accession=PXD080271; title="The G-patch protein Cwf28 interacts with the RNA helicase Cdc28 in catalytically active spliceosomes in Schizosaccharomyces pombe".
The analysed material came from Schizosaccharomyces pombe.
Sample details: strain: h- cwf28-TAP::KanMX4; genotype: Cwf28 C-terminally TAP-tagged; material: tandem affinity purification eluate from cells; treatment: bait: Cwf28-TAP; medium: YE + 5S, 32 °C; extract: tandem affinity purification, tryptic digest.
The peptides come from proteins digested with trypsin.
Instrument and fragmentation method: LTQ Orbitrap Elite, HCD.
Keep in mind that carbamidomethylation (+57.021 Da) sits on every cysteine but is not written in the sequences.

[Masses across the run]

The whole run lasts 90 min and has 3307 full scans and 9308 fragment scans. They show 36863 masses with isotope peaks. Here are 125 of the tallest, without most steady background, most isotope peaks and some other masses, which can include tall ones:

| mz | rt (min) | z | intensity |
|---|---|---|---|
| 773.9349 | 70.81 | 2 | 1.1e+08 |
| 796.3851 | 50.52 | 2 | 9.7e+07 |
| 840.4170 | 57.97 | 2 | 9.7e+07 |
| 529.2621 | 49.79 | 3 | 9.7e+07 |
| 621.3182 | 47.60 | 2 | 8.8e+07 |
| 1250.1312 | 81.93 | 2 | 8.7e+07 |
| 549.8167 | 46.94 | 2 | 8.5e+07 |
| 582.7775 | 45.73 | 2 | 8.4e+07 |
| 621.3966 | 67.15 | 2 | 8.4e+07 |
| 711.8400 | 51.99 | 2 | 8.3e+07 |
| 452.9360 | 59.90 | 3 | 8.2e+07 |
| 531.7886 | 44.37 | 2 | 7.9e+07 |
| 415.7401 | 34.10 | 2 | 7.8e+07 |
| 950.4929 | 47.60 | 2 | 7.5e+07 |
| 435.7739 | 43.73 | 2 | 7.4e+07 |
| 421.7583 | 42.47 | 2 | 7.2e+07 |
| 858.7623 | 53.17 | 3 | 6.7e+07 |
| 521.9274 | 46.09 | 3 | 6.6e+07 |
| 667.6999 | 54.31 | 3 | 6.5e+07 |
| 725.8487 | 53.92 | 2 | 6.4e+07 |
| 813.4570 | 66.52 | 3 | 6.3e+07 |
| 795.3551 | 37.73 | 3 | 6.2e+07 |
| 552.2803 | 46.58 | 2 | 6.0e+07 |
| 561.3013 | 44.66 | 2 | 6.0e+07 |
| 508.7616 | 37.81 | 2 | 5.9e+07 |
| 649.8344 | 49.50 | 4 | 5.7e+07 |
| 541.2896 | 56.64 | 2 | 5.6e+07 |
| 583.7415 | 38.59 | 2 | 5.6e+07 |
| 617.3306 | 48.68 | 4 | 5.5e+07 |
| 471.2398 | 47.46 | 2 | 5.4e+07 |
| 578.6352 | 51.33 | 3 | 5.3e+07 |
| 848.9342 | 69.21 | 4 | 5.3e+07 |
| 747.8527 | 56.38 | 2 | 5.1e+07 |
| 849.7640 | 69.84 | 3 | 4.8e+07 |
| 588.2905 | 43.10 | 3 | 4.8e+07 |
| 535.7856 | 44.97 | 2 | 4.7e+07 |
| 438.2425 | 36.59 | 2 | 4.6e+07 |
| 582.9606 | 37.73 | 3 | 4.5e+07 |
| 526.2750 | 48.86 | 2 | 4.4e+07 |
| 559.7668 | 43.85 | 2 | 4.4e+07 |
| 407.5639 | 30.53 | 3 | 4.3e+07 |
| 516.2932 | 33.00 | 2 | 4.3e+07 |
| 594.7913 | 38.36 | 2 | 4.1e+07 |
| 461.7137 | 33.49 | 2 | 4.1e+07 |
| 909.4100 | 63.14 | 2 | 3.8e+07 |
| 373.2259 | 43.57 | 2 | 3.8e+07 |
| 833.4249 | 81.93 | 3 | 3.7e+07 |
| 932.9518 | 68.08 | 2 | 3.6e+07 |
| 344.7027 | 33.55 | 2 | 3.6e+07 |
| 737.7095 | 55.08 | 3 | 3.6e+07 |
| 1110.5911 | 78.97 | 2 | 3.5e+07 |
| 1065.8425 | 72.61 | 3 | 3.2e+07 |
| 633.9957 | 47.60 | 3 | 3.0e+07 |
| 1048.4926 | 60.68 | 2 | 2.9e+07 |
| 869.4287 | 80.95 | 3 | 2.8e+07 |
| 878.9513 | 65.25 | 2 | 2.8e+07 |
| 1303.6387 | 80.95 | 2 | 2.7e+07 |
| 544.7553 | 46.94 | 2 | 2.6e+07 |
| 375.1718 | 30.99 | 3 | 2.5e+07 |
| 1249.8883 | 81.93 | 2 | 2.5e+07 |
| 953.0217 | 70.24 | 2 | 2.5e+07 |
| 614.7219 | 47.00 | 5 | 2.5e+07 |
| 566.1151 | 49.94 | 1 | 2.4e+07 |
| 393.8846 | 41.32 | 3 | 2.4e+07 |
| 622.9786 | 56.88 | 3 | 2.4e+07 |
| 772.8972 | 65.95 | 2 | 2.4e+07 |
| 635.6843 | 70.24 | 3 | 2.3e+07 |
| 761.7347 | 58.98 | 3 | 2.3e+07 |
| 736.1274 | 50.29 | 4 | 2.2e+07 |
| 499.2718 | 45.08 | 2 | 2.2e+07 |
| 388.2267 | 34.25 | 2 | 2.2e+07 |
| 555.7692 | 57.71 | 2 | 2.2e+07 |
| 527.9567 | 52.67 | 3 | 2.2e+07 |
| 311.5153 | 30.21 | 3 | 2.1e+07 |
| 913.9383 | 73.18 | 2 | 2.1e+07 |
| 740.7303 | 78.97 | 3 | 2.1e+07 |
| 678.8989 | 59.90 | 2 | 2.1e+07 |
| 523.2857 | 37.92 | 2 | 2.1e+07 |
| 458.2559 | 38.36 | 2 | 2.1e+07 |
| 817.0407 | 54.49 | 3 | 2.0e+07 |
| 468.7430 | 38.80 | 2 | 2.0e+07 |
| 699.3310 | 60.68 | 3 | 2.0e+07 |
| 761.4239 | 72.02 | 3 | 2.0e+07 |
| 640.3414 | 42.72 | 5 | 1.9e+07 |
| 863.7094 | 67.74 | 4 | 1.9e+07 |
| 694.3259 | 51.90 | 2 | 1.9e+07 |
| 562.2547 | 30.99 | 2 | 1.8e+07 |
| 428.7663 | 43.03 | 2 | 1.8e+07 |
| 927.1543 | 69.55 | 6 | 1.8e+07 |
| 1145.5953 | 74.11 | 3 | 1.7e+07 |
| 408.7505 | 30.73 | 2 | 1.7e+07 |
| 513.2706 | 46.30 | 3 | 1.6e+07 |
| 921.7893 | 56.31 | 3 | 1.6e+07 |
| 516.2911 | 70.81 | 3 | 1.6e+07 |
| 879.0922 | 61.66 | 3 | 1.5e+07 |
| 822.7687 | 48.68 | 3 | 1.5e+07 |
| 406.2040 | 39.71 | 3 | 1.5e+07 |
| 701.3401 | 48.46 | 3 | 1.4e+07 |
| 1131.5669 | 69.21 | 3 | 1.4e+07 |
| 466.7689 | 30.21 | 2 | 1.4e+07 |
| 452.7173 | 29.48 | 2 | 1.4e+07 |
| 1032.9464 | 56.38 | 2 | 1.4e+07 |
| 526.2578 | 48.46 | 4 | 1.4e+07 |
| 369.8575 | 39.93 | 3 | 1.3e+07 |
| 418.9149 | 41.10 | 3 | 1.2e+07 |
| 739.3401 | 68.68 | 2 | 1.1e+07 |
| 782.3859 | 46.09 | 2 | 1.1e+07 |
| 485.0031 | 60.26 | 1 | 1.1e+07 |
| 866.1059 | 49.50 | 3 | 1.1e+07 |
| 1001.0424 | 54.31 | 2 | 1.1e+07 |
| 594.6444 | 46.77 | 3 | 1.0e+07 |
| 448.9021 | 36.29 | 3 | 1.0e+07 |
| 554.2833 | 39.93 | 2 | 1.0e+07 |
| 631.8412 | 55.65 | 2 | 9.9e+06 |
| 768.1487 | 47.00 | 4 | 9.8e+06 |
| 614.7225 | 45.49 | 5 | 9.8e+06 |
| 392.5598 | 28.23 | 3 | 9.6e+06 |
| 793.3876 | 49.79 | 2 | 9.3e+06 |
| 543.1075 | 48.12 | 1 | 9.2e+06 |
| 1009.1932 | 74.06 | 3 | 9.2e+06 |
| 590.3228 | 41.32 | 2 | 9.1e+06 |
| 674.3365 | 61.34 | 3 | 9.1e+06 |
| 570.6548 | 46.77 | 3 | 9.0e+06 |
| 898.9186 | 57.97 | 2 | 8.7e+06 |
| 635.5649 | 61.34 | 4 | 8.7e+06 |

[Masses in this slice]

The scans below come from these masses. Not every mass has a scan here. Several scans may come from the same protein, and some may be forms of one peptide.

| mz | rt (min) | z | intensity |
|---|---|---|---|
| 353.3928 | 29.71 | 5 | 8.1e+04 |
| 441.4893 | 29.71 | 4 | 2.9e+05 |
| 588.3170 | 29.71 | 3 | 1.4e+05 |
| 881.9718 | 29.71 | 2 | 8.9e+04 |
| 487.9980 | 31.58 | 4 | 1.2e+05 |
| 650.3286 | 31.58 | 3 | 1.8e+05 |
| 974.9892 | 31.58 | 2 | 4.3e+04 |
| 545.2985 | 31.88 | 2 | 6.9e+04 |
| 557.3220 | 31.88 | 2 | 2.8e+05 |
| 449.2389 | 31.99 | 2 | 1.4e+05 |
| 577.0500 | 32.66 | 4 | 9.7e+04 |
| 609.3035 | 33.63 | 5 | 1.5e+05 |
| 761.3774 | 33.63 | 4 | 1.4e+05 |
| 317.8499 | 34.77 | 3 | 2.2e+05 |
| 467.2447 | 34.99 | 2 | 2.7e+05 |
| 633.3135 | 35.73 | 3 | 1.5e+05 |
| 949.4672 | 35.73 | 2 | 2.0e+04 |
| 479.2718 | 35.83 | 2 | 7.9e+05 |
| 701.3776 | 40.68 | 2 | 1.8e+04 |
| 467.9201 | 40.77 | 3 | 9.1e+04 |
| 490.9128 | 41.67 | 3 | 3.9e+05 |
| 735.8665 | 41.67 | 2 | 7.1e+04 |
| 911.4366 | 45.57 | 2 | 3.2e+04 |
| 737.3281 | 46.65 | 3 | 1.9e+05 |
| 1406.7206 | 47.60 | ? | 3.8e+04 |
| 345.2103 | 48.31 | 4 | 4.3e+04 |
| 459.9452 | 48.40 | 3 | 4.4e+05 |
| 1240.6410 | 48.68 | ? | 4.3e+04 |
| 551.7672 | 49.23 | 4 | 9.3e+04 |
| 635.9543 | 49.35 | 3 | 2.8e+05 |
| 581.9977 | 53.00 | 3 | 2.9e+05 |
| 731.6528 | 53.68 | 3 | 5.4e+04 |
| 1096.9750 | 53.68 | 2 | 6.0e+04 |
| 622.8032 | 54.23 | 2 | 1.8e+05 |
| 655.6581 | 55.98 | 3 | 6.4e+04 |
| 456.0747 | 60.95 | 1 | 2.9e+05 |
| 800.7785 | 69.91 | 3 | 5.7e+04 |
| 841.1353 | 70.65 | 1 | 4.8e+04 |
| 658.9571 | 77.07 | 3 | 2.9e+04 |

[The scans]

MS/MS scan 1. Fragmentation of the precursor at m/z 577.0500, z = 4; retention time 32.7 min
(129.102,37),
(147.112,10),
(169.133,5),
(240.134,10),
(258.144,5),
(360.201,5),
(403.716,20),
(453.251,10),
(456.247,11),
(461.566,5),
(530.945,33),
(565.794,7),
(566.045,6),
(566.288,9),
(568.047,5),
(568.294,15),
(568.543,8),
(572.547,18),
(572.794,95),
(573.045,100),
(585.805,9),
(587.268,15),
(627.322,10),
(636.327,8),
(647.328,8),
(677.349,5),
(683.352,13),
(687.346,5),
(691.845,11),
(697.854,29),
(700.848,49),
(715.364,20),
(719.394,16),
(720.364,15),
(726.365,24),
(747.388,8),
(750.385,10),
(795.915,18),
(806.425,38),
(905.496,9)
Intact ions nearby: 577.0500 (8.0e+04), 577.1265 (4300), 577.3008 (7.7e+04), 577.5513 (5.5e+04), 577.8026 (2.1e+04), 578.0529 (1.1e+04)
Assignment: KEEAEKPVTSATEVSSEKVEK, probability 0.99
Source protein: Ataxin-2 homolog (ath1, Q9USW1)
What each peak is: [(129.102, "y1-H2O"), (147.112, "y1"), (240.134, "b2-H2O"), (258.144, "b2"), (360.201, "y6^2"), (403.716, "y7^2"), (453.251, "y8^2"), (456.247, "b8^2"), (530.945, "y15^3"), (568.294, "y10^2"), (572.547, "parent-H2O^4"), (572.794, "parent-NH3^4"), (573.045, "parent-NH3^4 M+1"), (585.805, "b11^2"), (587.268, "b5"), (627.322, "b12-H2O^2"), (636.327, "b12^2"), (647.328, "y12^2"), (677.349, "b19^3"), (683.352, "y19^3"), (691.845, "b13-H2O^2"), (697.854, "y13^2"), (700.848, "b13^2"), (715.364, "b6"), (719.394, "y6"), (720.364, "b20^3"), (726.365, "y20^3"), (747.388, "y14^2"), (750.385, "b14^2"), (795.915, "y15^2"), (806.425, "y7"), (905.496, "y8")]

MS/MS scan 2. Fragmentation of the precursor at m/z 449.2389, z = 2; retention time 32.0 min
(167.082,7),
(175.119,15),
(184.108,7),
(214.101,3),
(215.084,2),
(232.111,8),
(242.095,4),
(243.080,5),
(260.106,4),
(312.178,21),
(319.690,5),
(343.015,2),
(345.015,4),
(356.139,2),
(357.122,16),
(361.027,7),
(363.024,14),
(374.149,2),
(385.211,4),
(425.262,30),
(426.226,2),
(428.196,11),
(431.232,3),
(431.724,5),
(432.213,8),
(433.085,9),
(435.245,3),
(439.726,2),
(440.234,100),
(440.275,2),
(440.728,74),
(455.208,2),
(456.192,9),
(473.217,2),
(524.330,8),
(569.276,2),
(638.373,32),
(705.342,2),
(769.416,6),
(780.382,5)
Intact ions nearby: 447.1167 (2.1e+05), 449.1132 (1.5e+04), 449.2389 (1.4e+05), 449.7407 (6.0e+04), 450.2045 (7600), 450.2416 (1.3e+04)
Assignment: QMNVIHR, probability 0.99
Source protein: Large ribosomal subunit protein eL15A (rpl15, O74895) (or a close relative)
What each peak is: [(175.119, "y1"), (232.111, "a2"), (242.095, "b2-H2O"), (243.080, "b2-NH3"), (260.106, "b2"), (312.178, "y2"), (319.690, "y5^2"), (356.139, "b3-H2O"), (357.122, "b3-NH3"), (374.149, "b3"), (385.211, "y6^2"), (425.262, "y3"), (440.234, "parent-H2O^2"), (440.728, "parent-NH3^2"), (455.208, "b4-H2O"), (456.192, "b4-NH3"), (473.217, "b4"), (524.330, "y4"), (569.276, "b5-NH3"), (638.373, "y5"), (769.416, "y6")]

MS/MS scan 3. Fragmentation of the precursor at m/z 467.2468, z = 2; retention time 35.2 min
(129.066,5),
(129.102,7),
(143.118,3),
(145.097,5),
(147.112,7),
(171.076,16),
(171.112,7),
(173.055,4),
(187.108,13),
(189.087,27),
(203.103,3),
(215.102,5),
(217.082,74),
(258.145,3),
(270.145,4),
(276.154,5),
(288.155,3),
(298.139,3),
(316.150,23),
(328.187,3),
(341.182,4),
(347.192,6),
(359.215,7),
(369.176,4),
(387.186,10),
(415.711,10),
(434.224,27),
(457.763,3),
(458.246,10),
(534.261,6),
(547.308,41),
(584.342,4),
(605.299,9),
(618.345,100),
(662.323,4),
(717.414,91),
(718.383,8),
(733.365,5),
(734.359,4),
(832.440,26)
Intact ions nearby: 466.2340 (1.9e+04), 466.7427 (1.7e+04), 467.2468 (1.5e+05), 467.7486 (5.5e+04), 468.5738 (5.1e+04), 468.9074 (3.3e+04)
Assignment: TDVAISAEK, probability 0.99
Source protein: Ataxin-2 homolog (ath1, Q9USW1)
What each peak is: [(129.102, "y1-H2O"), (143.118, "internal-VA-CO"), (147.112, "y1"), (171.112, "internal-VA"), (189.087, "a2"), (217.082, "b2"), (258.145, "y2-H2O"), (276.154, "y2"), (288.155, "a3"), (298.139, "b3-H2O"), (316.150, "b3"), (347.192, "y3"), (369.176, "b4-H2O"), (387.186, "b4"), (434.224, "y4"), (458.246, "parent-H2O^2"), (547.308, "y5"), (618.345, "y6"), (717.414, "y7"), (832.440, "y8")]
Likely co-fragmented peptide: DVIANASSR (2+, m/z 466.74): b2 215.102, b3 328.187, y5 534.261, y6 605.299, y7 718.383

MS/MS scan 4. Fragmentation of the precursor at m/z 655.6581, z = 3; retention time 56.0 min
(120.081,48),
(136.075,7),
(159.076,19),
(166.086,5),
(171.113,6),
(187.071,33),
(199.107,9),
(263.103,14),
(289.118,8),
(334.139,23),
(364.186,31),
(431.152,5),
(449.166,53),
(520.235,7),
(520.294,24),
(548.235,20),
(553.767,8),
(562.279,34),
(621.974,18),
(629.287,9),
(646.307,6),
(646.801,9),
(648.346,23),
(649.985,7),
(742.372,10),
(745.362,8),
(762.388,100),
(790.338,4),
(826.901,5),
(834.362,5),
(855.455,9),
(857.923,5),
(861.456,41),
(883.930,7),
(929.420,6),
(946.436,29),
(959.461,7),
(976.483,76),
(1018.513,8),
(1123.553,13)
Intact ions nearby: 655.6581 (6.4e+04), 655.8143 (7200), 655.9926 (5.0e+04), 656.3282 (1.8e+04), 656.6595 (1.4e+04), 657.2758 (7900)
Assignment: TPNSSFEALYILHSEEK, probability 0.90
Source protein: Protein transport protein sec1 (sec1, O94590)
What each peak is: [(120.081, "Imm-F"), (136.075, "Imm-Y"), (171.113, "a2"), (199.107, "b2"), (621.974, "y16^3"), (629.287, "y5"), (649.985, "parent-NH3^3"), (742.372, "y6"), (826.901, "y14^2"), (834.362, "b8"), (855.455, "y7"), (883.930, "y15^2"), (1018.513, "y8")]

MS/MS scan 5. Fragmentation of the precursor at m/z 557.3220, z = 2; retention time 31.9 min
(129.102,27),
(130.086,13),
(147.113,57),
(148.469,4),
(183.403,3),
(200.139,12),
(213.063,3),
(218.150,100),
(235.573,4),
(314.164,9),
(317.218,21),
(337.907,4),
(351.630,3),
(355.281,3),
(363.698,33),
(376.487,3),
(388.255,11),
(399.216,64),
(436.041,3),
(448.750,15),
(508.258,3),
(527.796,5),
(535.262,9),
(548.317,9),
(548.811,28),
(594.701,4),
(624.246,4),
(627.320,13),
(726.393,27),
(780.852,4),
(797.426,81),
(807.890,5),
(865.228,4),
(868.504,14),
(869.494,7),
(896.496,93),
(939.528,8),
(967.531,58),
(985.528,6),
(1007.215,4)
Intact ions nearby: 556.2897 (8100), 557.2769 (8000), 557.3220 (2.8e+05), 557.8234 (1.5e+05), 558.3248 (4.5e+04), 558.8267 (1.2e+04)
Assignment: REQVNVAVAK, probability 0.99
Source protein: Large ribosomal subunit protein eL14 (rpl14, O94238)
What each peak is: [(129.102, "y1-H2O"), (130.086, "y1-NH3"), (147.113, "y1"), (200.139, "y2-H2O"), (218.150, "y2"), (314.164, "b5^2"), (317.218, "y3"), (363.698, "b6^2"), (388.255, "y4"), (399.216, "b7^2"), (448.750, "b8^2"), (548.317, "parent-H2O^2"), (548.811, "parent-NH3^2"), (627.320, "b5"), (726.393, "b6"), (797.426, "b7"), (868.504, "a8"), (896.496, "b8"), (939.528, "y9-H2O"), (967.531, "b9")]

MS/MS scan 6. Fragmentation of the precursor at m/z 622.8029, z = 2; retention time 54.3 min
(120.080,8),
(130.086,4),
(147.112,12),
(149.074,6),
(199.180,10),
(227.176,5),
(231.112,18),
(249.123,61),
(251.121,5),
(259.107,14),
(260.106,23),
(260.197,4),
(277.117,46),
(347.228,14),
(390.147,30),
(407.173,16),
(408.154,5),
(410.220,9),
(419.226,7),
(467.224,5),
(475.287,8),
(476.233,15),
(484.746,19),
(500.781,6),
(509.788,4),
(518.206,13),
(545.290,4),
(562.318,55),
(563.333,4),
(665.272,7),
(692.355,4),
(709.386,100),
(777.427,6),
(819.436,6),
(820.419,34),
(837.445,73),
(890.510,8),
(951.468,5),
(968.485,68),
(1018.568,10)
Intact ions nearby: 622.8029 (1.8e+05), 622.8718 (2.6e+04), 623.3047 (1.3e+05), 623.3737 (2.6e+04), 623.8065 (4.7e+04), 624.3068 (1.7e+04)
Assignment: EFMQFSQSLK, probability 0.99
Source protein: Ataxin-2 homolog (ath1, Q9USW1)
What each peak is: [(120.080, "Imm-F"), (130.086, "y1-NH3"), (147.112, "y1"), (249.123, "a2"), (259.107, "b2-H2O"), (260.106, "internal-MQ"), (260.197, "y2"), (277.117, "b2"), (347.228, "y3"), (390.147, "b3-H2O"), (407.173, "internal-FMQ"), (408.154, "b3"), (410.220, "y7-H2O^2"), (419.226, "y7^2"), (475.287, "y4"), (476.233, "y8-NH3^2"), (484.746, "y8^2"), (518.206, "b4-H2O"), (545.290, "y5-NH3"), (562.318, "y5"), (665.272, "b5-H2O"), (692.355, "y6-NH3"), (709.386, "y6"), (819.436, "y7-H2O"), (820.419, "y7-NH3"), (837.445, "y7"), (968.485, "y8")]

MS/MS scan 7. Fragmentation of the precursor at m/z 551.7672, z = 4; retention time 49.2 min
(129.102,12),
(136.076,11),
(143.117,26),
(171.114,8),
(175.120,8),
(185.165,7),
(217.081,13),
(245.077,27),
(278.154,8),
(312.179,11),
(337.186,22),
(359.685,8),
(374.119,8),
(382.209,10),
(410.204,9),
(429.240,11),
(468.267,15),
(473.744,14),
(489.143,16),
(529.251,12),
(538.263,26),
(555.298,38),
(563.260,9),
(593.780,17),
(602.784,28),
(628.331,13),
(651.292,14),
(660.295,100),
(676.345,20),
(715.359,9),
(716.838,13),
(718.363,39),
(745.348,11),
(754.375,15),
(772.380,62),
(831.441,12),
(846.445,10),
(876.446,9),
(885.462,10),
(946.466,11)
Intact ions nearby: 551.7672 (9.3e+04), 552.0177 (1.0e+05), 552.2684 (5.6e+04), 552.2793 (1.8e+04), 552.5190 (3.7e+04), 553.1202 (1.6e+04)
Assignment: GLKVDDSGLDEEDLYSGVHR, probability 0.99
Source protein: Ataxin-2 homolog (ath1, Q9USW1)
What each peak is: [(136.076, "Imm-Y"), (143.117, "a2"), (171.114, "b2"), (175.120, "y1"), (217.081, "internal-DE-CO"), (245.077, "internal-DE"), (278.154, "y5^2"), (312.179, "y2"), (359.685, "y6^2"), (374.119, "internal-DEE"), (468.267, "y4"), (473.744, "y8^2"), (489.143, "internal-DEED"), (529.251, "y9-H2O^2"), (538.263, "y9^2"), (555.298, "y5"), (593.780, "y10-H2O^2"), (602.784, "y10^2"), (628.331, "b6"), (651.292, "y11-H2O^2"), (660.295, "y11^2"), (715.359, "b7"), (716.838, "y12^2"), (718.363, "y6"), (745.348, "y13^2"), (754.375, "b8-H2O"), (772.380, "b8"), (831.441, "y7"), (885.462, "b9"), (946.466, "y8")]

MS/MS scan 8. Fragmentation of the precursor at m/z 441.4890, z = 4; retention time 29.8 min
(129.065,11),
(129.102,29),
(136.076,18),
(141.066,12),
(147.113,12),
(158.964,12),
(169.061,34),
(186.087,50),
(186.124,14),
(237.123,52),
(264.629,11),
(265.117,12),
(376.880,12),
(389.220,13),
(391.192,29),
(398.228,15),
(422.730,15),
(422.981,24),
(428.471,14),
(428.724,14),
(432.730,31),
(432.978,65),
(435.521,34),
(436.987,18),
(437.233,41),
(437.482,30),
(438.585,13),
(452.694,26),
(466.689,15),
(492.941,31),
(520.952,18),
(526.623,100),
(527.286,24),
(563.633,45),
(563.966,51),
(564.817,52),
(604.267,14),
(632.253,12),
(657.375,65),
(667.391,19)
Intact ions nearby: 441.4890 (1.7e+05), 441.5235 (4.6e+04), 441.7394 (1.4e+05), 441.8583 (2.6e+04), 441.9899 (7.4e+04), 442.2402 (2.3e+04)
Assignment: GQTYGKPVHQGVNHLK, probability 0.90
Source protein: Large ribosomal subunit protein eL15A (rpl15, O74895) (or a close relative)
What each peak is: [(129.102, "y1-H2O"), (136.076, "Imm-Y"), (147.113, "y1"), (169.061, "b2-NH3"), (186.087, "b2"), (186.124, "internal-GK"), (237.123, "internal-TY-CO"), (265.117, "internal-TY"), (376.880, "y10^3"), (398.228, "y7^2"), (436.987, "parent-H2O^4"), (437.233, "parent-NH3^4"), (437.482, "parent-NH3^4 M+1"), (438.585, "y12^3"), (492.941, "y13^3"), (526.623, "y14^3"), (564.817, "y10^2"), (657.375, "y12^2"), (667.391, "y6")]

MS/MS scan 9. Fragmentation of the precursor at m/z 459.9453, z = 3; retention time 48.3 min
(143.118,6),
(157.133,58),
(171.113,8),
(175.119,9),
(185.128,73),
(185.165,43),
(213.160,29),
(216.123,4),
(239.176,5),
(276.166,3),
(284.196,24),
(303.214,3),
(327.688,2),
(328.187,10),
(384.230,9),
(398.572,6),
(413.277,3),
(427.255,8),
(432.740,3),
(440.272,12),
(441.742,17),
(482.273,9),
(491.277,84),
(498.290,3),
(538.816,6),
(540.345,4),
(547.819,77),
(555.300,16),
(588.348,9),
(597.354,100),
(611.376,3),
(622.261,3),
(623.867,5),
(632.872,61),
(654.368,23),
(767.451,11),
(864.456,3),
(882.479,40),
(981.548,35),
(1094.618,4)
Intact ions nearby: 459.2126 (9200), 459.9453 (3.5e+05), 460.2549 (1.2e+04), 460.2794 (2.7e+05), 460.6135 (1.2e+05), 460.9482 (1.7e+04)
Assignment: LAVIVDIVDHKR, probability 0.99
Source protein: Large ribosomal subunit protein eL14 (rpl14, O94238)
What each peak is: [(143.118, "internal-AV-CO"), (157.133, "a2"), (171.113, "internal-AV"), (175.119, "y1"), (185.128, "b2"), (185.165, "internal-VI-CO"), (213.160, "internal-VI"), (284.196, "b3"), (303.214, "y2"), (327.688, "y5^2"), (328.187, "internal-IVD"), (384.230, "y6^2"), (398.572, "y10^3"), (427.255, "internal-VIVD"), (432.740, "y7-H2O^2"), (440.272, "y3"), (441.742, "y7^2"), (482.273, "y8-H2O^2"), (491.277, "y8^2"), (538.816, "y9-H2O^2"), (547.819, "y9^2"), (555.300, "y4"), (588.348, "y10-H2O^2"), (597.354, "y10^2"), (611.376, "b6"), (623.867, "y11-H2O^2"), (632.872, "y11^2"), (654.368, "y5"), (767.451, "y6"), (882.479, "y7"), (981.548, "y8")]

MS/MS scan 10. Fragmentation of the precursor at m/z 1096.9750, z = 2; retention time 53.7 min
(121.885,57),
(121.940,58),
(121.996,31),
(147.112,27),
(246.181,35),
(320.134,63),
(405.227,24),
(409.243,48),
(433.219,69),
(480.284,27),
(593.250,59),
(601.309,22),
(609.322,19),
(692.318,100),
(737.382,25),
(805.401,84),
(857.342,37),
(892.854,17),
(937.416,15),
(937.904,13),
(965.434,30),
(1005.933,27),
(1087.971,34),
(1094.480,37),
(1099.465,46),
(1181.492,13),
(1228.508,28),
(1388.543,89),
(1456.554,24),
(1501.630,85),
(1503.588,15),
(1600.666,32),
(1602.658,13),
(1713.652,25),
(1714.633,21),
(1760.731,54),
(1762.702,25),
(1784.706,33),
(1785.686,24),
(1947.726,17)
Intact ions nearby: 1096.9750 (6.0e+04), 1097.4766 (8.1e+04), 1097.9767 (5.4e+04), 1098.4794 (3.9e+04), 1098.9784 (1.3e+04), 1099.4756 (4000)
Assignment: [-17.0265]-QAHLCVLCESCDQEAYVK, probability 0.99
Source protein: Small ribosomal subunit protein eS12A (rps1201, O14062) (or a close relative)
What each peak is: [(147.112, "y1"), (246.181, "y2"), (320.134, "b3"), (405.227, "a4"), (409.243, "y3"), (433.219, "b4"), (480.284, "y4"), (593.250, "b5"), (609.322, "y5"), (692.318, "b6"), (737.382, "y6"), (805.401, "b7"), (857.342, "b14^2"), (892.854, "b15^2"), (937.416, "y15^2"), (965.434, "b8"), (1005.933, "y16^2"), (1087.971, "parent-H2O^2"), (1094.480, "b9"), (1099.465, "y9"), (1181.492, "b10"), (1228.508, "y10"), (1388.543, "y11"), (1456.554, "b12"), (1501.630, "y12"), (1713.652, "b14"), (1760.731, "y14"), (1784.706, "b15")]

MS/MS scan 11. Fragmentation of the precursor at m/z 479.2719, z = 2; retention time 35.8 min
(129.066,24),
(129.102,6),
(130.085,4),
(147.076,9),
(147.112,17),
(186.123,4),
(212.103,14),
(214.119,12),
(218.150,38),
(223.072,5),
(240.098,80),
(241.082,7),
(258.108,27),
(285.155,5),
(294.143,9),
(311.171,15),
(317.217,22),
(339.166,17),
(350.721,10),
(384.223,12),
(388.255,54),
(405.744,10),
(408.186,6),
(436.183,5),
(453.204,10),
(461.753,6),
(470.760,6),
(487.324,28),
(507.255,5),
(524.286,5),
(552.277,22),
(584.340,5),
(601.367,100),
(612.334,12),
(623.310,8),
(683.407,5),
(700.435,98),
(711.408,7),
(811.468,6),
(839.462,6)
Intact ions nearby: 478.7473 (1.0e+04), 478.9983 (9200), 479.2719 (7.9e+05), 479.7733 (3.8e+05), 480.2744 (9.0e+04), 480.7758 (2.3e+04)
Relative to scan 5, the neutral mass is about 156.10 Da lighter. Shared peaks include that scan's y1, y2, y3 and y4.
Assignment: EQVNVAVAK, probability 0.99
Source protein: Large ribosomal subunit protein eL14 (rpl14, O94238)
What each peak is: [(129.102, "y1-H2O"), (130.085, "y1-NH3"), (147.112, "y1"), (186.123, "internal-VN-CO"), (214.119, "internal-VN"), (218.150, "y2"), (240.098, "b2-H2O"), (241.082, "b2-NH3"), (258.108, "b2"), (285.155, "internal-NVA"), (317.217, "y3"), (339.166, "b3-H2O"), (350.721, "y7^2"), (384.223, "internal-VNVA"), (388.255, "y4"), (453.204, "b4-H2O"), (470.760, "parent-NH3^2"), (487.324, "y5"), (552.277, "b5-H2O"), (584.340, "y6-NH3"), (601.367, "y6"), (623.310, "b6-H2O"), (683.407, "y7-NH3"), (700.435, "y7"), (811.468, "y8-NH3")]

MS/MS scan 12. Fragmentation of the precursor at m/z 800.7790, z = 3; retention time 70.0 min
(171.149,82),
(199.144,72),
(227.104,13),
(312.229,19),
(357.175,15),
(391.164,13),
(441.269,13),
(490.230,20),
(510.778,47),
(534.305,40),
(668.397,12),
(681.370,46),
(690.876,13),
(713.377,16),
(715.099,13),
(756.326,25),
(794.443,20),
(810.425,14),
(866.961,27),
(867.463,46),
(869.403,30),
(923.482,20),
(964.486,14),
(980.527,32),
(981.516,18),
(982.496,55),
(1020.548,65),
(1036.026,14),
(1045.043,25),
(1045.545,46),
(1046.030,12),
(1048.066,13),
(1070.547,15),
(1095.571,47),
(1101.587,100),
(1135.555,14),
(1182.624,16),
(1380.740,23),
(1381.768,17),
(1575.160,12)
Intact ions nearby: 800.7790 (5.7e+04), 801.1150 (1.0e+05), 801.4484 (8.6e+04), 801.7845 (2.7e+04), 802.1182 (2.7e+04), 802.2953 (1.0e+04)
Assignment: VVLENLIQDKLDPELFPYVR, probability 0.99
Source protein: Protein transport protein sec1 (sec1, O94590)
What each peak is: [(171.149, "a2"), (199.144, "b2"), (312.229, "b3"), (357.175, "internal-LEN"), (441.269, "b4"), (510.778, "y8^2"), (534.305, "y4"), (668.397, "b6"), (681.370, "y5"), (794.443, "y6"), (810.425, "y13^2"), (866.961, "y14^2"), (867.463, "y14^2 M+1"), (923.482, "y7"), (980.527, "y16^2"), (1020.548, "y8"), (1036.026, "y17-H2O^2"), (1045.043, "y17^2"), (1045.545, "y17^2 M+1"), (1101.587, "y18^2")]

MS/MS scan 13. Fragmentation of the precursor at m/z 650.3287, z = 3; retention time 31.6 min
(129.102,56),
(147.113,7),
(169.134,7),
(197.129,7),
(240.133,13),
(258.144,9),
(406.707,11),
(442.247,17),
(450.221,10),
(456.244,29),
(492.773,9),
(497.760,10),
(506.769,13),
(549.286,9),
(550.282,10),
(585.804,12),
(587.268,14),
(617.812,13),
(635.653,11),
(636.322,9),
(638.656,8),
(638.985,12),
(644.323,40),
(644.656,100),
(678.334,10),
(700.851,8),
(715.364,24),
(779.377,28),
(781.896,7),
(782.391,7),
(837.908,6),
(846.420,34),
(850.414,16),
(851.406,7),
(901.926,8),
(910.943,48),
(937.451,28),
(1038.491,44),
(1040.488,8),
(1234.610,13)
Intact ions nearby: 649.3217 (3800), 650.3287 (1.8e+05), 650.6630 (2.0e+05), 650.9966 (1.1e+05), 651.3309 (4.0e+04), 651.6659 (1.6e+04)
Compared with scan 1, the neutral mass is about 356.21 Da lighter. Recurring here: scan 1's b2, b5, b6, b8^2, b11^2, b12^2, b13^2 and y1. Moved by the same mass, divided by the ion's charge: scan 1's y7 to 450.221 (y4 here), y8 to 549.286 (y5 here), y15^2 to 617.812 (y12^2 here).
Assignment: KEEAEKPVTSATEVSSEK, probability 0.99
Source protein: Ataxin-2 homolog (ath1, Q9USW1)
What each peak is: [(129.102, "y1-H2O"), (147.113, "y1"), (169.134, "internal-PV-CO"), (197.129, "internal-PV"), (240.133, "b2-H2O"), (258.144, "b2"), (406.707, "b7^2"), (450.221, "y4"), (456.244, "b8^2"), (497.760, "b9-H2O^2"), (506.769, "b9^2"), (549.286, "y5"), (550.282, "b10^2"), (585.804, "b11^2"), (587.268, "b5"), (617.812, "y12^2"), (636.322, "b12^2"), (644.323, "parent-H2O^3"), (644.656, "parent-NH3^3"), (678.334, "y6"), (700.851, "b13^2"), (715.364, "b6"), (779.377, "y7"), (781.896, "y15^2"), (782.391, "y15^2 M+1"), (837.908, "y16-NH3^2"), (846.420, "y16^2"), (850.414, "y8"), (901.926, "b17^2"), (910.943, "y17^2"), (937.451, "y9"), (1038.491, "y10"), (1234.610, "y12")]

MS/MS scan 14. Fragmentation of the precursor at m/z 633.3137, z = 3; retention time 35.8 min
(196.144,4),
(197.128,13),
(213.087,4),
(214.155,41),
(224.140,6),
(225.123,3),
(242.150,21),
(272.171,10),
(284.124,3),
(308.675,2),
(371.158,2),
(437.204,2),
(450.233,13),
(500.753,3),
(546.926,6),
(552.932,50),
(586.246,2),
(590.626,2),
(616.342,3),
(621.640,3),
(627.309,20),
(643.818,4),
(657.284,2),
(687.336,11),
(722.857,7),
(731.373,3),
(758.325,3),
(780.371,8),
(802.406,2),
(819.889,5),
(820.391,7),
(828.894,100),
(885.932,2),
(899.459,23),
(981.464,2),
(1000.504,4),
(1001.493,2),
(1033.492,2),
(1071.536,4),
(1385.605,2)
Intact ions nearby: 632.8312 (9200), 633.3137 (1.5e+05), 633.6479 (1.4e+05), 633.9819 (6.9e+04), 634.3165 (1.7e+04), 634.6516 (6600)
Assignment: QLPDASSQATPADSKEPR, probability 0.99
Source protein: Ataxin-2 homolog (ath1, Q9USW1)
What each peak is: [(213.087, "internal-PD"), (214.155, "a2"), (224.140, "b2-H2O"), (225.123, "b2-NH3"), (242.150, "b2"), (272.171, "y2"), (284.124, "internal-PDA"), (308.675, "y5^2"), (371.158, "internal-PDAS"), (437.204, "b4-NH3"), (450.233, "y8^2"), (500.753, "y9^2"), (552.932, "y16^3"), (586.246, "internal-PDASSQ"), (590.626, "y17^3"), (616.342, "y5"), (627.309, "parent-H2O^3"), (643.818, "y12^2"), (687.336, "y13^2"), (722.857, "y14^2"), (731.373, "y6"), (780.371, "y15^2"), (802.406, "y7"), (819.889, "y16-H2O^2"), (820.391, "y16-H2O^2 M+1"), (828.894, "y16^2"), (899.459, "y8"), (981.464, "b10-H2O"), (1000.504, "y9"), (1071.536, "y10")]

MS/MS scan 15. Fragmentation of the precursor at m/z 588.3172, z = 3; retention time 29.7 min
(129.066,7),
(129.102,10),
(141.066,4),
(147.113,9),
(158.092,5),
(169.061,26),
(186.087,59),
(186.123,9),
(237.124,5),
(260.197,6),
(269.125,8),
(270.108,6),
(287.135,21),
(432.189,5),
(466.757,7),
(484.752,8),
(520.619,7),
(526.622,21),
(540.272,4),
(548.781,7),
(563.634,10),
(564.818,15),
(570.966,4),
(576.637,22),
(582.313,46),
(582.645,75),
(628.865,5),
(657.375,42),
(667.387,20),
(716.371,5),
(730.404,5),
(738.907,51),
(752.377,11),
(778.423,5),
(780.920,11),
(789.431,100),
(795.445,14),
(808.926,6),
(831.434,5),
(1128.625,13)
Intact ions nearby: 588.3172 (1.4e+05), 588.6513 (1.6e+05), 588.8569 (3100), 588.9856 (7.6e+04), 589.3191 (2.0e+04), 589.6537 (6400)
Same neutral mass as scan 8, at another charge and at about the same time. The peaks in common include that scan's b2, y1, y6, y10^2, y12^2 and y14^3.
Assignment: GQTYGKPVHQGVNHLK, probability 0.99
Source protein: Large ribosomal subunit protein eL15A (rpl15, O74895) (or a close relative)
What each peak is: [(129.102, "y1-H2O"), (147.113, "y1"), (158.092, "a2"), (169.061, "b2-NH3"), (186.087, "b2"), (186.123, "internal-GK"), (260.197, "y2"), (269.125, "b3-H2O"), (270.108, "b3-NH3"), (287.135, "b3"), (432.189, "b4-H2O"), (466.757, "y8^2"), (484.752, "b9^2"), (526.622, "y14^3"), (540.272, "b10-NH3^2"), (548.781, "b10^2"), (564.818, "y10^2"), (582.313, "parent-H2O^3"), (582.645, "parent-NH3^3"), (628.865, "y11^2"), (657.375, "y12^2"), (667.387, "y6"), (738.907, "y13^2"), (752.377, "b14^2"), (778.423, "y7-NH3"), (780.920, "y14-NH3^2"), (789.431, "y14^2"), (795.445, "y7"), (808.926, "b15^2"), (831.434, "b8"), (1128.625, "y10")]

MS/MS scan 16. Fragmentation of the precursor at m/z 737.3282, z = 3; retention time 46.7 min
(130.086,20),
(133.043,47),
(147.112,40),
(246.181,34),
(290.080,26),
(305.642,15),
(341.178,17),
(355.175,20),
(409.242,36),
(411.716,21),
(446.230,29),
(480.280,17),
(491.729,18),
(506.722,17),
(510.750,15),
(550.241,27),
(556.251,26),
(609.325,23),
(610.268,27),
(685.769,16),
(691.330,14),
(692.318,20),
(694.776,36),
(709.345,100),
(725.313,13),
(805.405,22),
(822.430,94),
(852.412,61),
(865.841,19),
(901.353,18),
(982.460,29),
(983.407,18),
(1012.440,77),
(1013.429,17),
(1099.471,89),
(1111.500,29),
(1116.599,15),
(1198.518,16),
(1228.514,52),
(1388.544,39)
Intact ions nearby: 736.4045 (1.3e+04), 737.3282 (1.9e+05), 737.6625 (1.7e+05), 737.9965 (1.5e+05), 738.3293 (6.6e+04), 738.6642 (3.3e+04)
Relative to scan 10, this peptide measures about 17.03 Da heavier. Shared peaks include scan 10's y1, y2, y3, y4, y5, y9, y10 and y11. Moved by the same mass: that scan's b5 to 610.268, b6 to 709.345, b7 to 822.430, b8 to 982.460, b9 to 1111.500.
Assignment: QAHLCVLCESCDQEAYVK, probability 0.99
Source protein: Small ribosomal subunit protein eS12A (rps1201, O14062) (or a close relative)
What each peak is: [(130.086, "y1-NH3"), (133.043, "Imm-C(cam)"), (147.112, "y1"), (246.181, "y2"), (290.080, "internal-CE"), (305.642, "b5^2"), (355.175, "b6^2"), (409.242, "y3"), (411.716, "b7^2"), (480.280, "y4"), (491.729, "b8^2"), (506.722, "y8^2"), (550.241, "y9^2"), (556.251, "b9^2"), (609.325, "y5"), (610.268, "b5"), (685.769, "y11-H2O^2"), (691.330, "b6-H2O"), (692.318, "b6-NH3"), (694.776, "y11^2"), (709.345, "b6"), (805.405, "b7-NH3"), (822.430, "b7"), (852.412, "y7"), (865.841, "b14^2"), (901.353, "b15^2"), (982.460, "b8"), (1012.440, "y8"), (1099.471, "y9"), (1111.500, "b9"), (1198.518, "b10"), (1228.514, "y10"), (1388.544, "y11")]

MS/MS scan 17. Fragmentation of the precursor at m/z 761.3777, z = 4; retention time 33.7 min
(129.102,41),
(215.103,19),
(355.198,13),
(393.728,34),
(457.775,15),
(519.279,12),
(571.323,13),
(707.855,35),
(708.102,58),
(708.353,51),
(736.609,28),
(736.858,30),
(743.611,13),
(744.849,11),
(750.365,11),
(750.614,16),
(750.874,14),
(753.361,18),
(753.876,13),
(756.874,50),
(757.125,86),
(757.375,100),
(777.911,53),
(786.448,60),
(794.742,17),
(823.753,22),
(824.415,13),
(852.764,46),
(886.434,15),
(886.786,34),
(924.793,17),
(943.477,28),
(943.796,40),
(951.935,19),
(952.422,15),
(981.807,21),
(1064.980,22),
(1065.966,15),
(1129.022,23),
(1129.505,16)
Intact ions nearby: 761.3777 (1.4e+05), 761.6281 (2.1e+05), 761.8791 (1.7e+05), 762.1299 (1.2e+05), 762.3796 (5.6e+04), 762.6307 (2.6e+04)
Assignment: VDGNTSSPSKEEEKPSTEPEKPSVVTQR, probability 0.90
Source protein: Ataxin-2 homolog (ath1, Q9USW1)
What each peak is: [(215.103, "b2"), (355.198, "internal-EKP"), (393.728, "y7^2"), (457.775, "y8^2"), (707.855, "y26^4"), (708.102, "y26^4 M+1"), (708.353, "y26^4 M+2"), (736.609, "y27^4"), (736.858, "y27^4 M+1"), (744.849, "b14^2"), (756.874, "parent-H2O^4"), (757.125, "parent-NH3^4"), (757.375, "parent-NH3^4 M+1"), (777.911, "y14^2"), (786.448, "y7"), (794.742, "y21^3"), (823.753, "y22^3"), (852.764, "y23^3"), (943.477, "y26^3"), (951.935, "b18^2"), (981.807, "y27^3"), (1064.980, "b20^2"), (1129.022, "b21^2")]

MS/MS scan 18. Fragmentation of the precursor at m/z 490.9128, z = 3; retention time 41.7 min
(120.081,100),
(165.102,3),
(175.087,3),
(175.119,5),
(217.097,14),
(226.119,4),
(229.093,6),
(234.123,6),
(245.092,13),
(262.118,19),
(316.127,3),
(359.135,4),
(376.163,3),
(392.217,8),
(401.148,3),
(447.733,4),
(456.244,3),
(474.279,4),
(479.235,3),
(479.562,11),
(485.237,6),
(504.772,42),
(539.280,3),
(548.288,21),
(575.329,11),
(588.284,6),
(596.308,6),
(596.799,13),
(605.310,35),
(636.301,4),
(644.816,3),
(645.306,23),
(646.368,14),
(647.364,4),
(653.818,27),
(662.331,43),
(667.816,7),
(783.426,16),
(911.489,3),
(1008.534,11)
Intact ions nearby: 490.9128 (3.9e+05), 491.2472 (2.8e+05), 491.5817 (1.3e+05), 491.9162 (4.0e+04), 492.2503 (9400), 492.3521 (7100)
Assignment: FNNSPQHATWLR, probability 0.99
Source protein: Large ribosomal subunit protein eL15A (rpl15, O74895)
What each peak is: [(120.081, "Imm-F"), (175.119, "y1"), (226.119, "internal-PQ"), (229.093, "internal-NN"), (234.123, "a2"), (245.092, "b2-NH3"), (262.118, "b2"), (316.127, "internal-NNS"), (359.135, "b3-NH3"), (376.163, "b3"), (392.217, "y6^2"), (447.733, "y7-NH3^2"), (456.244, "y7^2"), (474.279, "y3"), (485.237, "parent-NH3^3"), (504.772, "y8^2"), (539.280, "y9-H2O^2"), (548.288, "y9^2"), (575.329, "y4"), (596.308, "y10-H2O^2"), (596.799, "y10-NH3^2"), (605.310, "y10^2"), (646.368, "y5"), (653.818, "y11-NH3^2"), (662.331, "y11^2"), (783.426, "y6"), (911.489, "y7"), (1008.534, "y8")]

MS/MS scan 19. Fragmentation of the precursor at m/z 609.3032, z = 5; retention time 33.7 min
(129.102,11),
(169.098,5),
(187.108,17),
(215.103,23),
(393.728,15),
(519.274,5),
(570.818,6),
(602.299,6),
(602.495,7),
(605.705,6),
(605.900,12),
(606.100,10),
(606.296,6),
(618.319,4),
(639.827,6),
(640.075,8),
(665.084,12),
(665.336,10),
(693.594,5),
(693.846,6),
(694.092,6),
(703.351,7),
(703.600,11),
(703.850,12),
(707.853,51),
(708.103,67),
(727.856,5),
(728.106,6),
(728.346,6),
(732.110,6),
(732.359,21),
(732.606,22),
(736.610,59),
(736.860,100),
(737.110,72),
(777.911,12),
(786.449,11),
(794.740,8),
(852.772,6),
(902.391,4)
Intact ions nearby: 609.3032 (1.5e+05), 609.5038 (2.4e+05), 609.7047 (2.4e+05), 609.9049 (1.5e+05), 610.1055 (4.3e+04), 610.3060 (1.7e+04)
Same neutral mass as scan 17, in a different charge state and at about the same time. The peaks in common include scan 17's b2, y7, y7^2, y14^2, y21^3 and y23^3.
Assignment: VDGNTSSPSKEEEKPSTEPEKPSVVTQR, probability 0.60
Source protein: Ataxin-2 homolog (ath1, Q9USW1), if the peptide is right
What each peak is: [(187.108, "a2"), (215.103, "b2"), (393.728, "y7^2"), (570.818, "y10^2"), (605.705, "parent-H2O^5"), (605.900, "parent-NH3^5"), (606.100, "parent-NH3^5 M+1"), (606.296, "parent-NH3^5 M+2"), (777.911, "y14^2"), (786.449, "y7"), (794.740, "y21^3"), (852.772, "y23^3")]

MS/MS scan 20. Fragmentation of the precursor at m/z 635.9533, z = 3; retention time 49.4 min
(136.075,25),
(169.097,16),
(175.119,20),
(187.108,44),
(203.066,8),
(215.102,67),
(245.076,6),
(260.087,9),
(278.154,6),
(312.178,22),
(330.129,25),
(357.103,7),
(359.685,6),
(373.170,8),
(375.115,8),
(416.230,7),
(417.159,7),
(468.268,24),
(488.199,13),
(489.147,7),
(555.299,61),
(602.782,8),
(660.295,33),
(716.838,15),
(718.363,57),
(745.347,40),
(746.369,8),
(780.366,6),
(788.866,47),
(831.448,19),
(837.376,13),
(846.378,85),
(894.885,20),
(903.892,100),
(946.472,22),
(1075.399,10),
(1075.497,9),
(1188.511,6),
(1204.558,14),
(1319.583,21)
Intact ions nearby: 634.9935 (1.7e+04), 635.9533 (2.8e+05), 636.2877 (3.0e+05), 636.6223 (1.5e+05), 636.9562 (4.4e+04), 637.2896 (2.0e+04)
Compared with scan 7, the neutral mass is about 298.20 Da lighter. The peaks in common include scan 7's y6, y6^2, y7, y8, y10^2, y11^2, y12^2 and y13^2. Moved by the same mass: that scan's b6 to 330.129 (b3 here), b7 to 417.159 (b4 here).
Assignment: VDDSGLDEEDLYSGVHR, probability 0.99
Source protein: Ataxin-2 homolog (ath1, Q9USW1)
What each peak is: [(136.075, "Imm-Y"), (175.119, "y1"), (187.108, "a2"), (203.066, "internal-DS"), (215.102, "b2"), (245.076, "internal-DE"), (260.087, "internal-DSG"), (278.154, "y5^2"), (312.178, "y2"), (330.129, "b3"), (359.685, "y6^2"), (373.170, "internal-DSGL"), (375.115, "internal-DDSG"), (416.230, "y7^2"), (417.159, "b4"), (468.268, "y4"), (489.147, "internal-DEED"), (555.299, "y5"), (602.782, "y10^2"), (660.295, "y11^2"), (716.838, "y12^2"), (718.363, "y6"), (745.347, "y13^2"), (788.866, "y14^2"), (831.448, "y7"), (837.376, "y15-H2O^2"), (846.378, "y15^2"), (894.885, "y16-H2O^2"), (903.892, "y16^2"), (946.472, "y8"), (1075.399, "b10"), (1204.558, "y10"), (1319.583, "y11")]

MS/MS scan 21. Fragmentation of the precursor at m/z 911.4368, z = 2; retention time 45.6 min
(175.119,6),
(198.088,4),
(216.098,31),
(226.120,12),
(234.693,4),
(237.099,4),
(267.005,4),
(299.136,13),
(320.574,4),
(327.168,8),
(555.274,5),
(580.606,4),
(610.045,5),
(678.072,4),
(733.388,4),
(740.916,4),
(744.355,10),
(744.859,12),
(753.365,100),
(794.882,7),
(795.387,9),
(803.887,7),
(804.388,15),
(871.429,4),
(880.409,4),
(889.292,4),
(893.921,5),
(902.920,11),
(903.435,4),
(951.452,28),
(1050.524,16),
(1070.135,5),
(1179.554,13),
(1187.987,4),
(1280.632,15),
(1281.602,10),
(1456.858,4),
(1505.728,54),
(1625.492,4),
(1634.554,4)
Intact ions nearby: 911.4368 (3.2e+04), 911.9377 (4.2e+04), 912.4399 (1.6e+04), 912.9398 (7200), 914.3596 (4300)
Assignment: NTTPQTEVSMEQTSLR, probability 0.99
Source protein: Protein transport protein sec1 (sec1, O94590)
What each peak is: [(175.119, "y1"), (198.088, "b2-H2O"), (216.098, "b2"), (226.120, "internal-PQ"), (299.136, "b3-H2O"), (327.168, "internal-TPQ"), (555.274, "internal-PQTEV"), (733.388, "y6"), (744.355, "y13-H2O^2"), (744.859, "y13-NH3^2"), (753.365, "y13^2"), (794.882, "y14-H2O^2"), (795.387, "y14-NH3^2"), (803.887, "y14^2"), (871.429, "b8"), (902.920, "parent-NH3^2"), (951.452, "y8"), (1050.524, "y9"), (1179.554, "y10"), (1280.632, "y11"), (1505.728, "y13")]

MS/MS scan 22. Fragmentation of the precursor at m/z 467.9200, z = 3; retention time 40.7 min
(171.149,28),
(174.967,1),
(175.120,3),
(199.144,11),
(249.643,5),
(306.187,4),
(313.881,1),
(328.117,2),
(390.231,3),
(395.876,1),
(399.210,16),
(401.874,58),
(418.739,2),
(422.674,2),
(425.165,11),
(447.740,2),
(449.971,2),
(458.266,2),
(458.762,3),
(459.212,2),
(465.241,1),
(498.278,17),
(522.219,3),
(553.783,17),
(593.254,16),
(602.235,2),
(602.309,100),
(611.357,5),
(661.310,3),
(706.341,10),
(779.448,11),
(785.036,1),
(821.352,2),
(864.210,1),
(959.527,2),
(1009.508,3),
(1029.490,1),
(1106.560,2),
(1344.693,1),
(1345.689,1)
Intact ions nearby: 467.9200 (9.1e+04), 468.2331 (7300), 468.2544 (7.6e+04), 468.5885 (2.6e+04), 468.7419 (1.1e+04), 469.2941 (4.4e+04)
Assignment: VVPPDDPAIVSHR, probability 0.99
Source protein: Ataxin-2 homolog (ath1, Q9USW1)
What each peak is: [(171.149, "a2"), (175.120, "y1"), (199.144, "b2"), (249.643, "y4^2"), (306.187, "y5^2"), (328.117, "internal-PDD"), (390.231, "y7^2"), (399.210, "y3"), (401.874, "y11^3"), (425.165, "internal-PPDD"), (447.740, "y8^2"), (498.278, "y4"), (522.219, "internal-PPDDP"), (553.783, "y10^2"), (593.254, "internal-PPDDPA"), (602.309, "y11^2"), (611.357, "y5"), (779.448, "y7"), (1009.508, "y9"), (1106.560, "y10")]

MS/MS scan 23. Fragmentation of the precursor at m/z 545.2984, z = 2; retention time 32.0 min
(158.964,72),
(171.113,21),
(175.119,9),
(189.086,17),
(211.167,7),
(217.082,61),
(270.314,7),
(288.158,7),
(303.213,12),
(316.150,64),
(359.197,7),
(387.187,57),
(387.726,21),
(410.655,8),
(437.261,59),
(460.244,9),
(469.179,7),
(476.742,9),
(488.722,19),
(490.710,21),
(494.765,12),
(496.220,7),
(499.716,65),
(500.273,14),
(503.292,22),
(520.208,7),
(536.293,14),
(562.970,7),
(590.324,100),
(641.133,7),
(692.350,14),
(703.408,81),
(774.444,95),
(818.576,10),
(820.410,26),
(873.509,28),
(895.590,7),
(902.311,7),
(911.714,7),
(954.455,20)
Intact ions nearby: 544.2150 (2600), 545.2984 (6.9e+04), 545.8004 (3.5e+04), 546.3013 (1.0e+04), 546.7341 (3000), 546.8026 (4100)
Relative to scan 3, this peptide measures about 156.10 Da heavier. Shared peaks include that scan's b2, b3 and b4. Shifted by that mass: scan 3's y1 to 303.213 (y2 here), y3 to 503.292 (y4 here), y4 to 590.324 (y5 here), y5 to 703.408 (y6 here), y6 to 774.444 (y7 here).
Assignment: TDVAISAEKR, probability 0.99
Source protein: Ataxin-2 homolog (ath1, Q9USW1)
What each peak is: [(171.113, "internal-VA"), (175.119, "y1"), (189.086, "a2"), (217.082, "b2"), (288.158, "a3"), (303.213, "y2"), (316.150, "b3"), (387.187, "b4"), (387.726, "y7^2"), (437.261, "y8^2"), (500.273, "b5"), (503.292, "y4"), (536.293, "parent-H2O^2"), (590.324, "y5"), (703.408, "y6"), (774.444, "y7"), (873.509, "y8")]

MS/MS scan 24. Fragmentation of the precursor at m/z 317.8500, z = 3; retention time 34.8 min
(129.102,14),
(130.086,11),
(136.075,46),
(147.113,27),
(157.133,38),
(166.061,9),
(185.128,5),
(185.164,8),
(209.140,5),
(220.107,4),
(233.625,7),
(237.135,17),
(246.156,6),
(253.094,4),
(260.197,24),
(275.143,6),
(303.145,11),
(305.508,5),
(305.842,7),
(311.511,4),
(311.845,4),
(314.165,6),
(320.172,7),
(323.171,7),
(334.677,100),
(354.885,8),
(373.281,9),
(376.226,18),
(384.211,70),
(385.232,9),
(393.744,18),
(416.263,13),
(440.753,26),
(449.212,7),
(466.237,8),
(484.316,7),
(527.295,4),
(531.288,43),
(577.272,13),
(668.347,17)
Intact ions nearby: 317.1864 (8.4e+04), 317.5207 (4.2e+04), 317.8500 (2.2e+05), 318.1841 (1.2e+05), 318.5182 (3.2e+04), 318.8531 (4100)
Assignment: ALVHDGLAR, probability 0.99
Source protein: Small ribosomal subunit protein eS12A (rps1201, O14062) (or a close relative)
What each peak is: [(157.133, "a2"), (185.128, "b2"), (209.140, "internal-VH-CO"), (237.135, "internal-VH"), (246.156, "y2"), (253.094, "internal-HD"), (311.845, "parent-H2O^3"), (334.677, "y6^2"), (384.211, "y7^2"), (416.263, "y4"), (440.753, "y8^2"), (531.288, "y5"), (668.347, "y6")]

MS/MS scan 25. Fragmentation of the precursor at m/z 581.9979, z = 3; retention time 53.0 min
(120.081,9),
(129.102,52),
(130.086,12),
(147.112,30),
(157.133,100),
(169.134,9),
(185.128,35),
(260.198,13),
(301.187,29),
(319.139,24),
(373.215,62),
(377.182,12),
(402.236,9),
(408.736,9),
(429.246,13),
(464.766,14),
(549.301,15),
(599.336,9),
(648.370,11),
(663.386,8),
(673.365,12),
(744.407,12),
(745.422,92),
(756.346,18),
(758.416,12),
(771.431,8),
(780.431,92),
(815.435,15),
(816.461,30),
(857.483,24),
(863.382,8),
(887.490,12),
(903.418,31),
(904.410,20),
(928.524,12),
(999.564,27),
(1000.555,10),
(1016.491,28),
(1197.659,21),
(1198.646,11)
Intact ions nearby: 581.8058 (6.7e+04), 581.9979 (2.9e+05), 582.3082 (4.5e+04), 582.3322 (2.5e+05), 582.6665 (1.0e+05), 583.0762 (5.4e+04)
Assignment: AISFKPNVAAPVFTPGK, probability 0.99
Source protein: Ataxin-2 homolog (ath1, Q9USW1)
What each peak is: [(120.081, "Imm-F"), (129.102, "y1-H2O"), (130.086, "y1-NH3"), (147.112, "y1"), (157.133, "a2"), (185.128, "b2"), (301.187, "y3"), (373.215, "y7^2"), (402.236, "y4"), (408.736, "y8^2"), (429.246, "b8^2"), (464.766, "b9^2"), (549.301, "y5"), (599.336, "y12^2"), (648.370, "y6"), (663.386, "y13^2"), (745.422, "y7"), (758.416, "b7"), (771.431, "y15-H2O^2"), (780.431, "y15^2"), (816.461, "y8"), (857.483, "b8"), (887.490, "y9"), (928.524, "b9"), (999.564, "b10"), (1197.659, "y12")]

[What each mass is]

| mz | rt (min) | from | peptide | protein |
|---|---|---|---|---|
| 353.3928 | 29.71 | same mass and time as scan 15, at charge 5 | GQTYGKPVHQGVNHLK | rpl15 (or a close relative) |
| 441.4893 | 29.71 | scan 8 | GQTYGKPVHQGVNHLK | rpl15 (or a close relative) |
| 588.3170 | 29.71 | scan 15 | GQTYGKPVHQGVNHLK | rpl15 (or a close relative) |
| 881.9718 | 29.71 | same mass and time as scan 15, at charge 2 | GQTYGKPVHQGVNHLK | rpl15 (or a close relative) |
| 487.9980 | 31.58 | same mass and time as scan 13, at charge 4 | KEEAEKPVTSATEVSSEK | ath1 |
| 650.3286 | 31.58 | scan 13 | KEEAEKPVTSATEVSSEK | ath1 |
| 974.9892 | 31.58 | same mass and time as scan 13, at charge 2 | KEEAEKPVTSATEVSSEK | ath1 |
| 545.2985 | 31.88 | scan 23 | TDVAISAEKR | ath1 |
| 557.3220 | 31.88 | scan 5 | REQVNVAVAK | rpl14 |
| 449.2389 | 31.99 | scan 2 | QMNVIHR | rpl15 (or a close relative) |
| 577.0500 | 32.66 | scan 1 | KEEAEKPVTSATEVSSEKVEK | ath1 |
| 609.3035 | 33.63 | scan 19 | VDGNTSSPSKEEEKPSTEPEKPSVVTQR (uncertain) | ath1, if the peptide is right |
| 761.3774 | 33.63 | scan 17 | VDGNTSSPSKEEEKPSTEPEKPSVVTQR | ath1 |
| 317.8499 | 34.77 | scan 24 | ALVHDGLAR | rps1201 (or a close relative) |
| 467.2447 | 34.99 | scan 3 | TDVAISAEK | ath1 |
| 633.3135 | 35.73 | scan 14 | QLPDASSQATPADSKEPR | ath1 |
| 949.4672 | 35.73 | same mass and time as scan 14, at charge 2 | QLPDASSQATPADSKEPR | ath1 |
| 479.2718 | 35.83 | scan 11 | EQVNVAVAK | rpl14 |
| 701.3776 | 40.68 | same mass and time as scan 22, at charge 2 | VVPPDDPAIVSHR | ath1 |
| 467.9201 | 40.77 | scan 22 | VVPPDDPAIVSHR | ath1 |
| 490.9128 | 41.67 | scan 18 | FNNSPQHATWLR | rpl15 |
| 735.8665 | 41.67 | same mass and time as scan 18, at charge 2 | FNNSPQHATWLR | rpl15 |
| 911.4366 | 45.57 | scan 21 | NTTPQTEVSMEQTSLR | sec1 |
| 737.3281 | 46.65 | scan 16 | QAHLCVLCESCDQEAYVK | rps1201 (or a close relative) |
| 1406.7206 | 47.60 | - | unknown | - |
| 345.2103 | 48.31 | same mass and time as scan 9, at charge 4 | LAVIVDIVDHKR | rpl14 |
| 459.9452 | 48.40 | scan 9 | LAVIVDIVDHKR | rpl14 |
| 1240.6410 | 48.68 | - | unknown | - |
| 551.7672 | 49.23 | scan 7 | GLKVDDSGLDEEDLYSGVHR | ath1 |
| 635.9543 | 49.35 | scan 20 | VDDSGLDEEDLYSGVHR | ath1 |
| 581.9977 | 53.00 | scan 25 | AISFKPNVAAPVFTPGK | ath1 |
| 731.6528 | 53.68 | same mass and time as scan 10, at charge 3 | [-17.0265]-QAHLCVLCESCDQEAYVK | rps1201 (or a close relative) |
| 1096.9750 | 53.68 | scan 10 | [-17.0265]-QAHLCVLCESCDQEAYVK | rps1201 (or a close relative) |
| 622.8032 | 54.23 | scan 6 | EFMQFSQSLK | ath1 |
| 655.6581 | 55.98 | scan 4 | TPNSSFEALYILHSEEK | sec1 |
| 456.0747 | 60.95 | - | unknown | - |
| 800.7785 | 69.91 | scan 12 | VVLENLIQDKLDPELFPYVR | sec1 |
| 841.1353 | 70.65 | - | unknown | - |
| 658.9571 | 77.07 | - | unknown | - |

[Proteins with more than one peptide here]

- Scans 1, 3, 6, 7, 13, 14, 17, 20, 22, 23 and 25: 11 peptides of Ataxin-2 homolog (ath1, Q9USW1). These scans cover residues 103-112, 207-226, 263-275, 314-323, 348-414 and 430-446 of its 791 residues. Scan 19 may belong here too.
- Scans 2, 8, 15 and 18: 3 peptides of Large ribosomal subunit protein eL15A (rpl15, O74895). These scans cover residues 32-38, 78-93 and 180-191 of its 201 residues. 2 of the peptides could also come from a close relative.
- Scans 4, 12 and 21: 3 peptides of Protein transport protein sec1 (sec1, O94590). These scans cover residues 62-78 and 488-523 of its 693 residues.
- Scans 5, 9 and 11: 3 peptides of Large ribosomal subunit protein eL14 (rpl14, O94238). These scans cover residues 25-36 and 121-130 of its 134 residues.
- Scans 10, 16 and 24: 2 peptides of Small ribosomal subunit protein eS12A (rps1201, O14062). These scans cover residues 40-48 and 61-78 of its 145 residues. Each could also come from a close relative.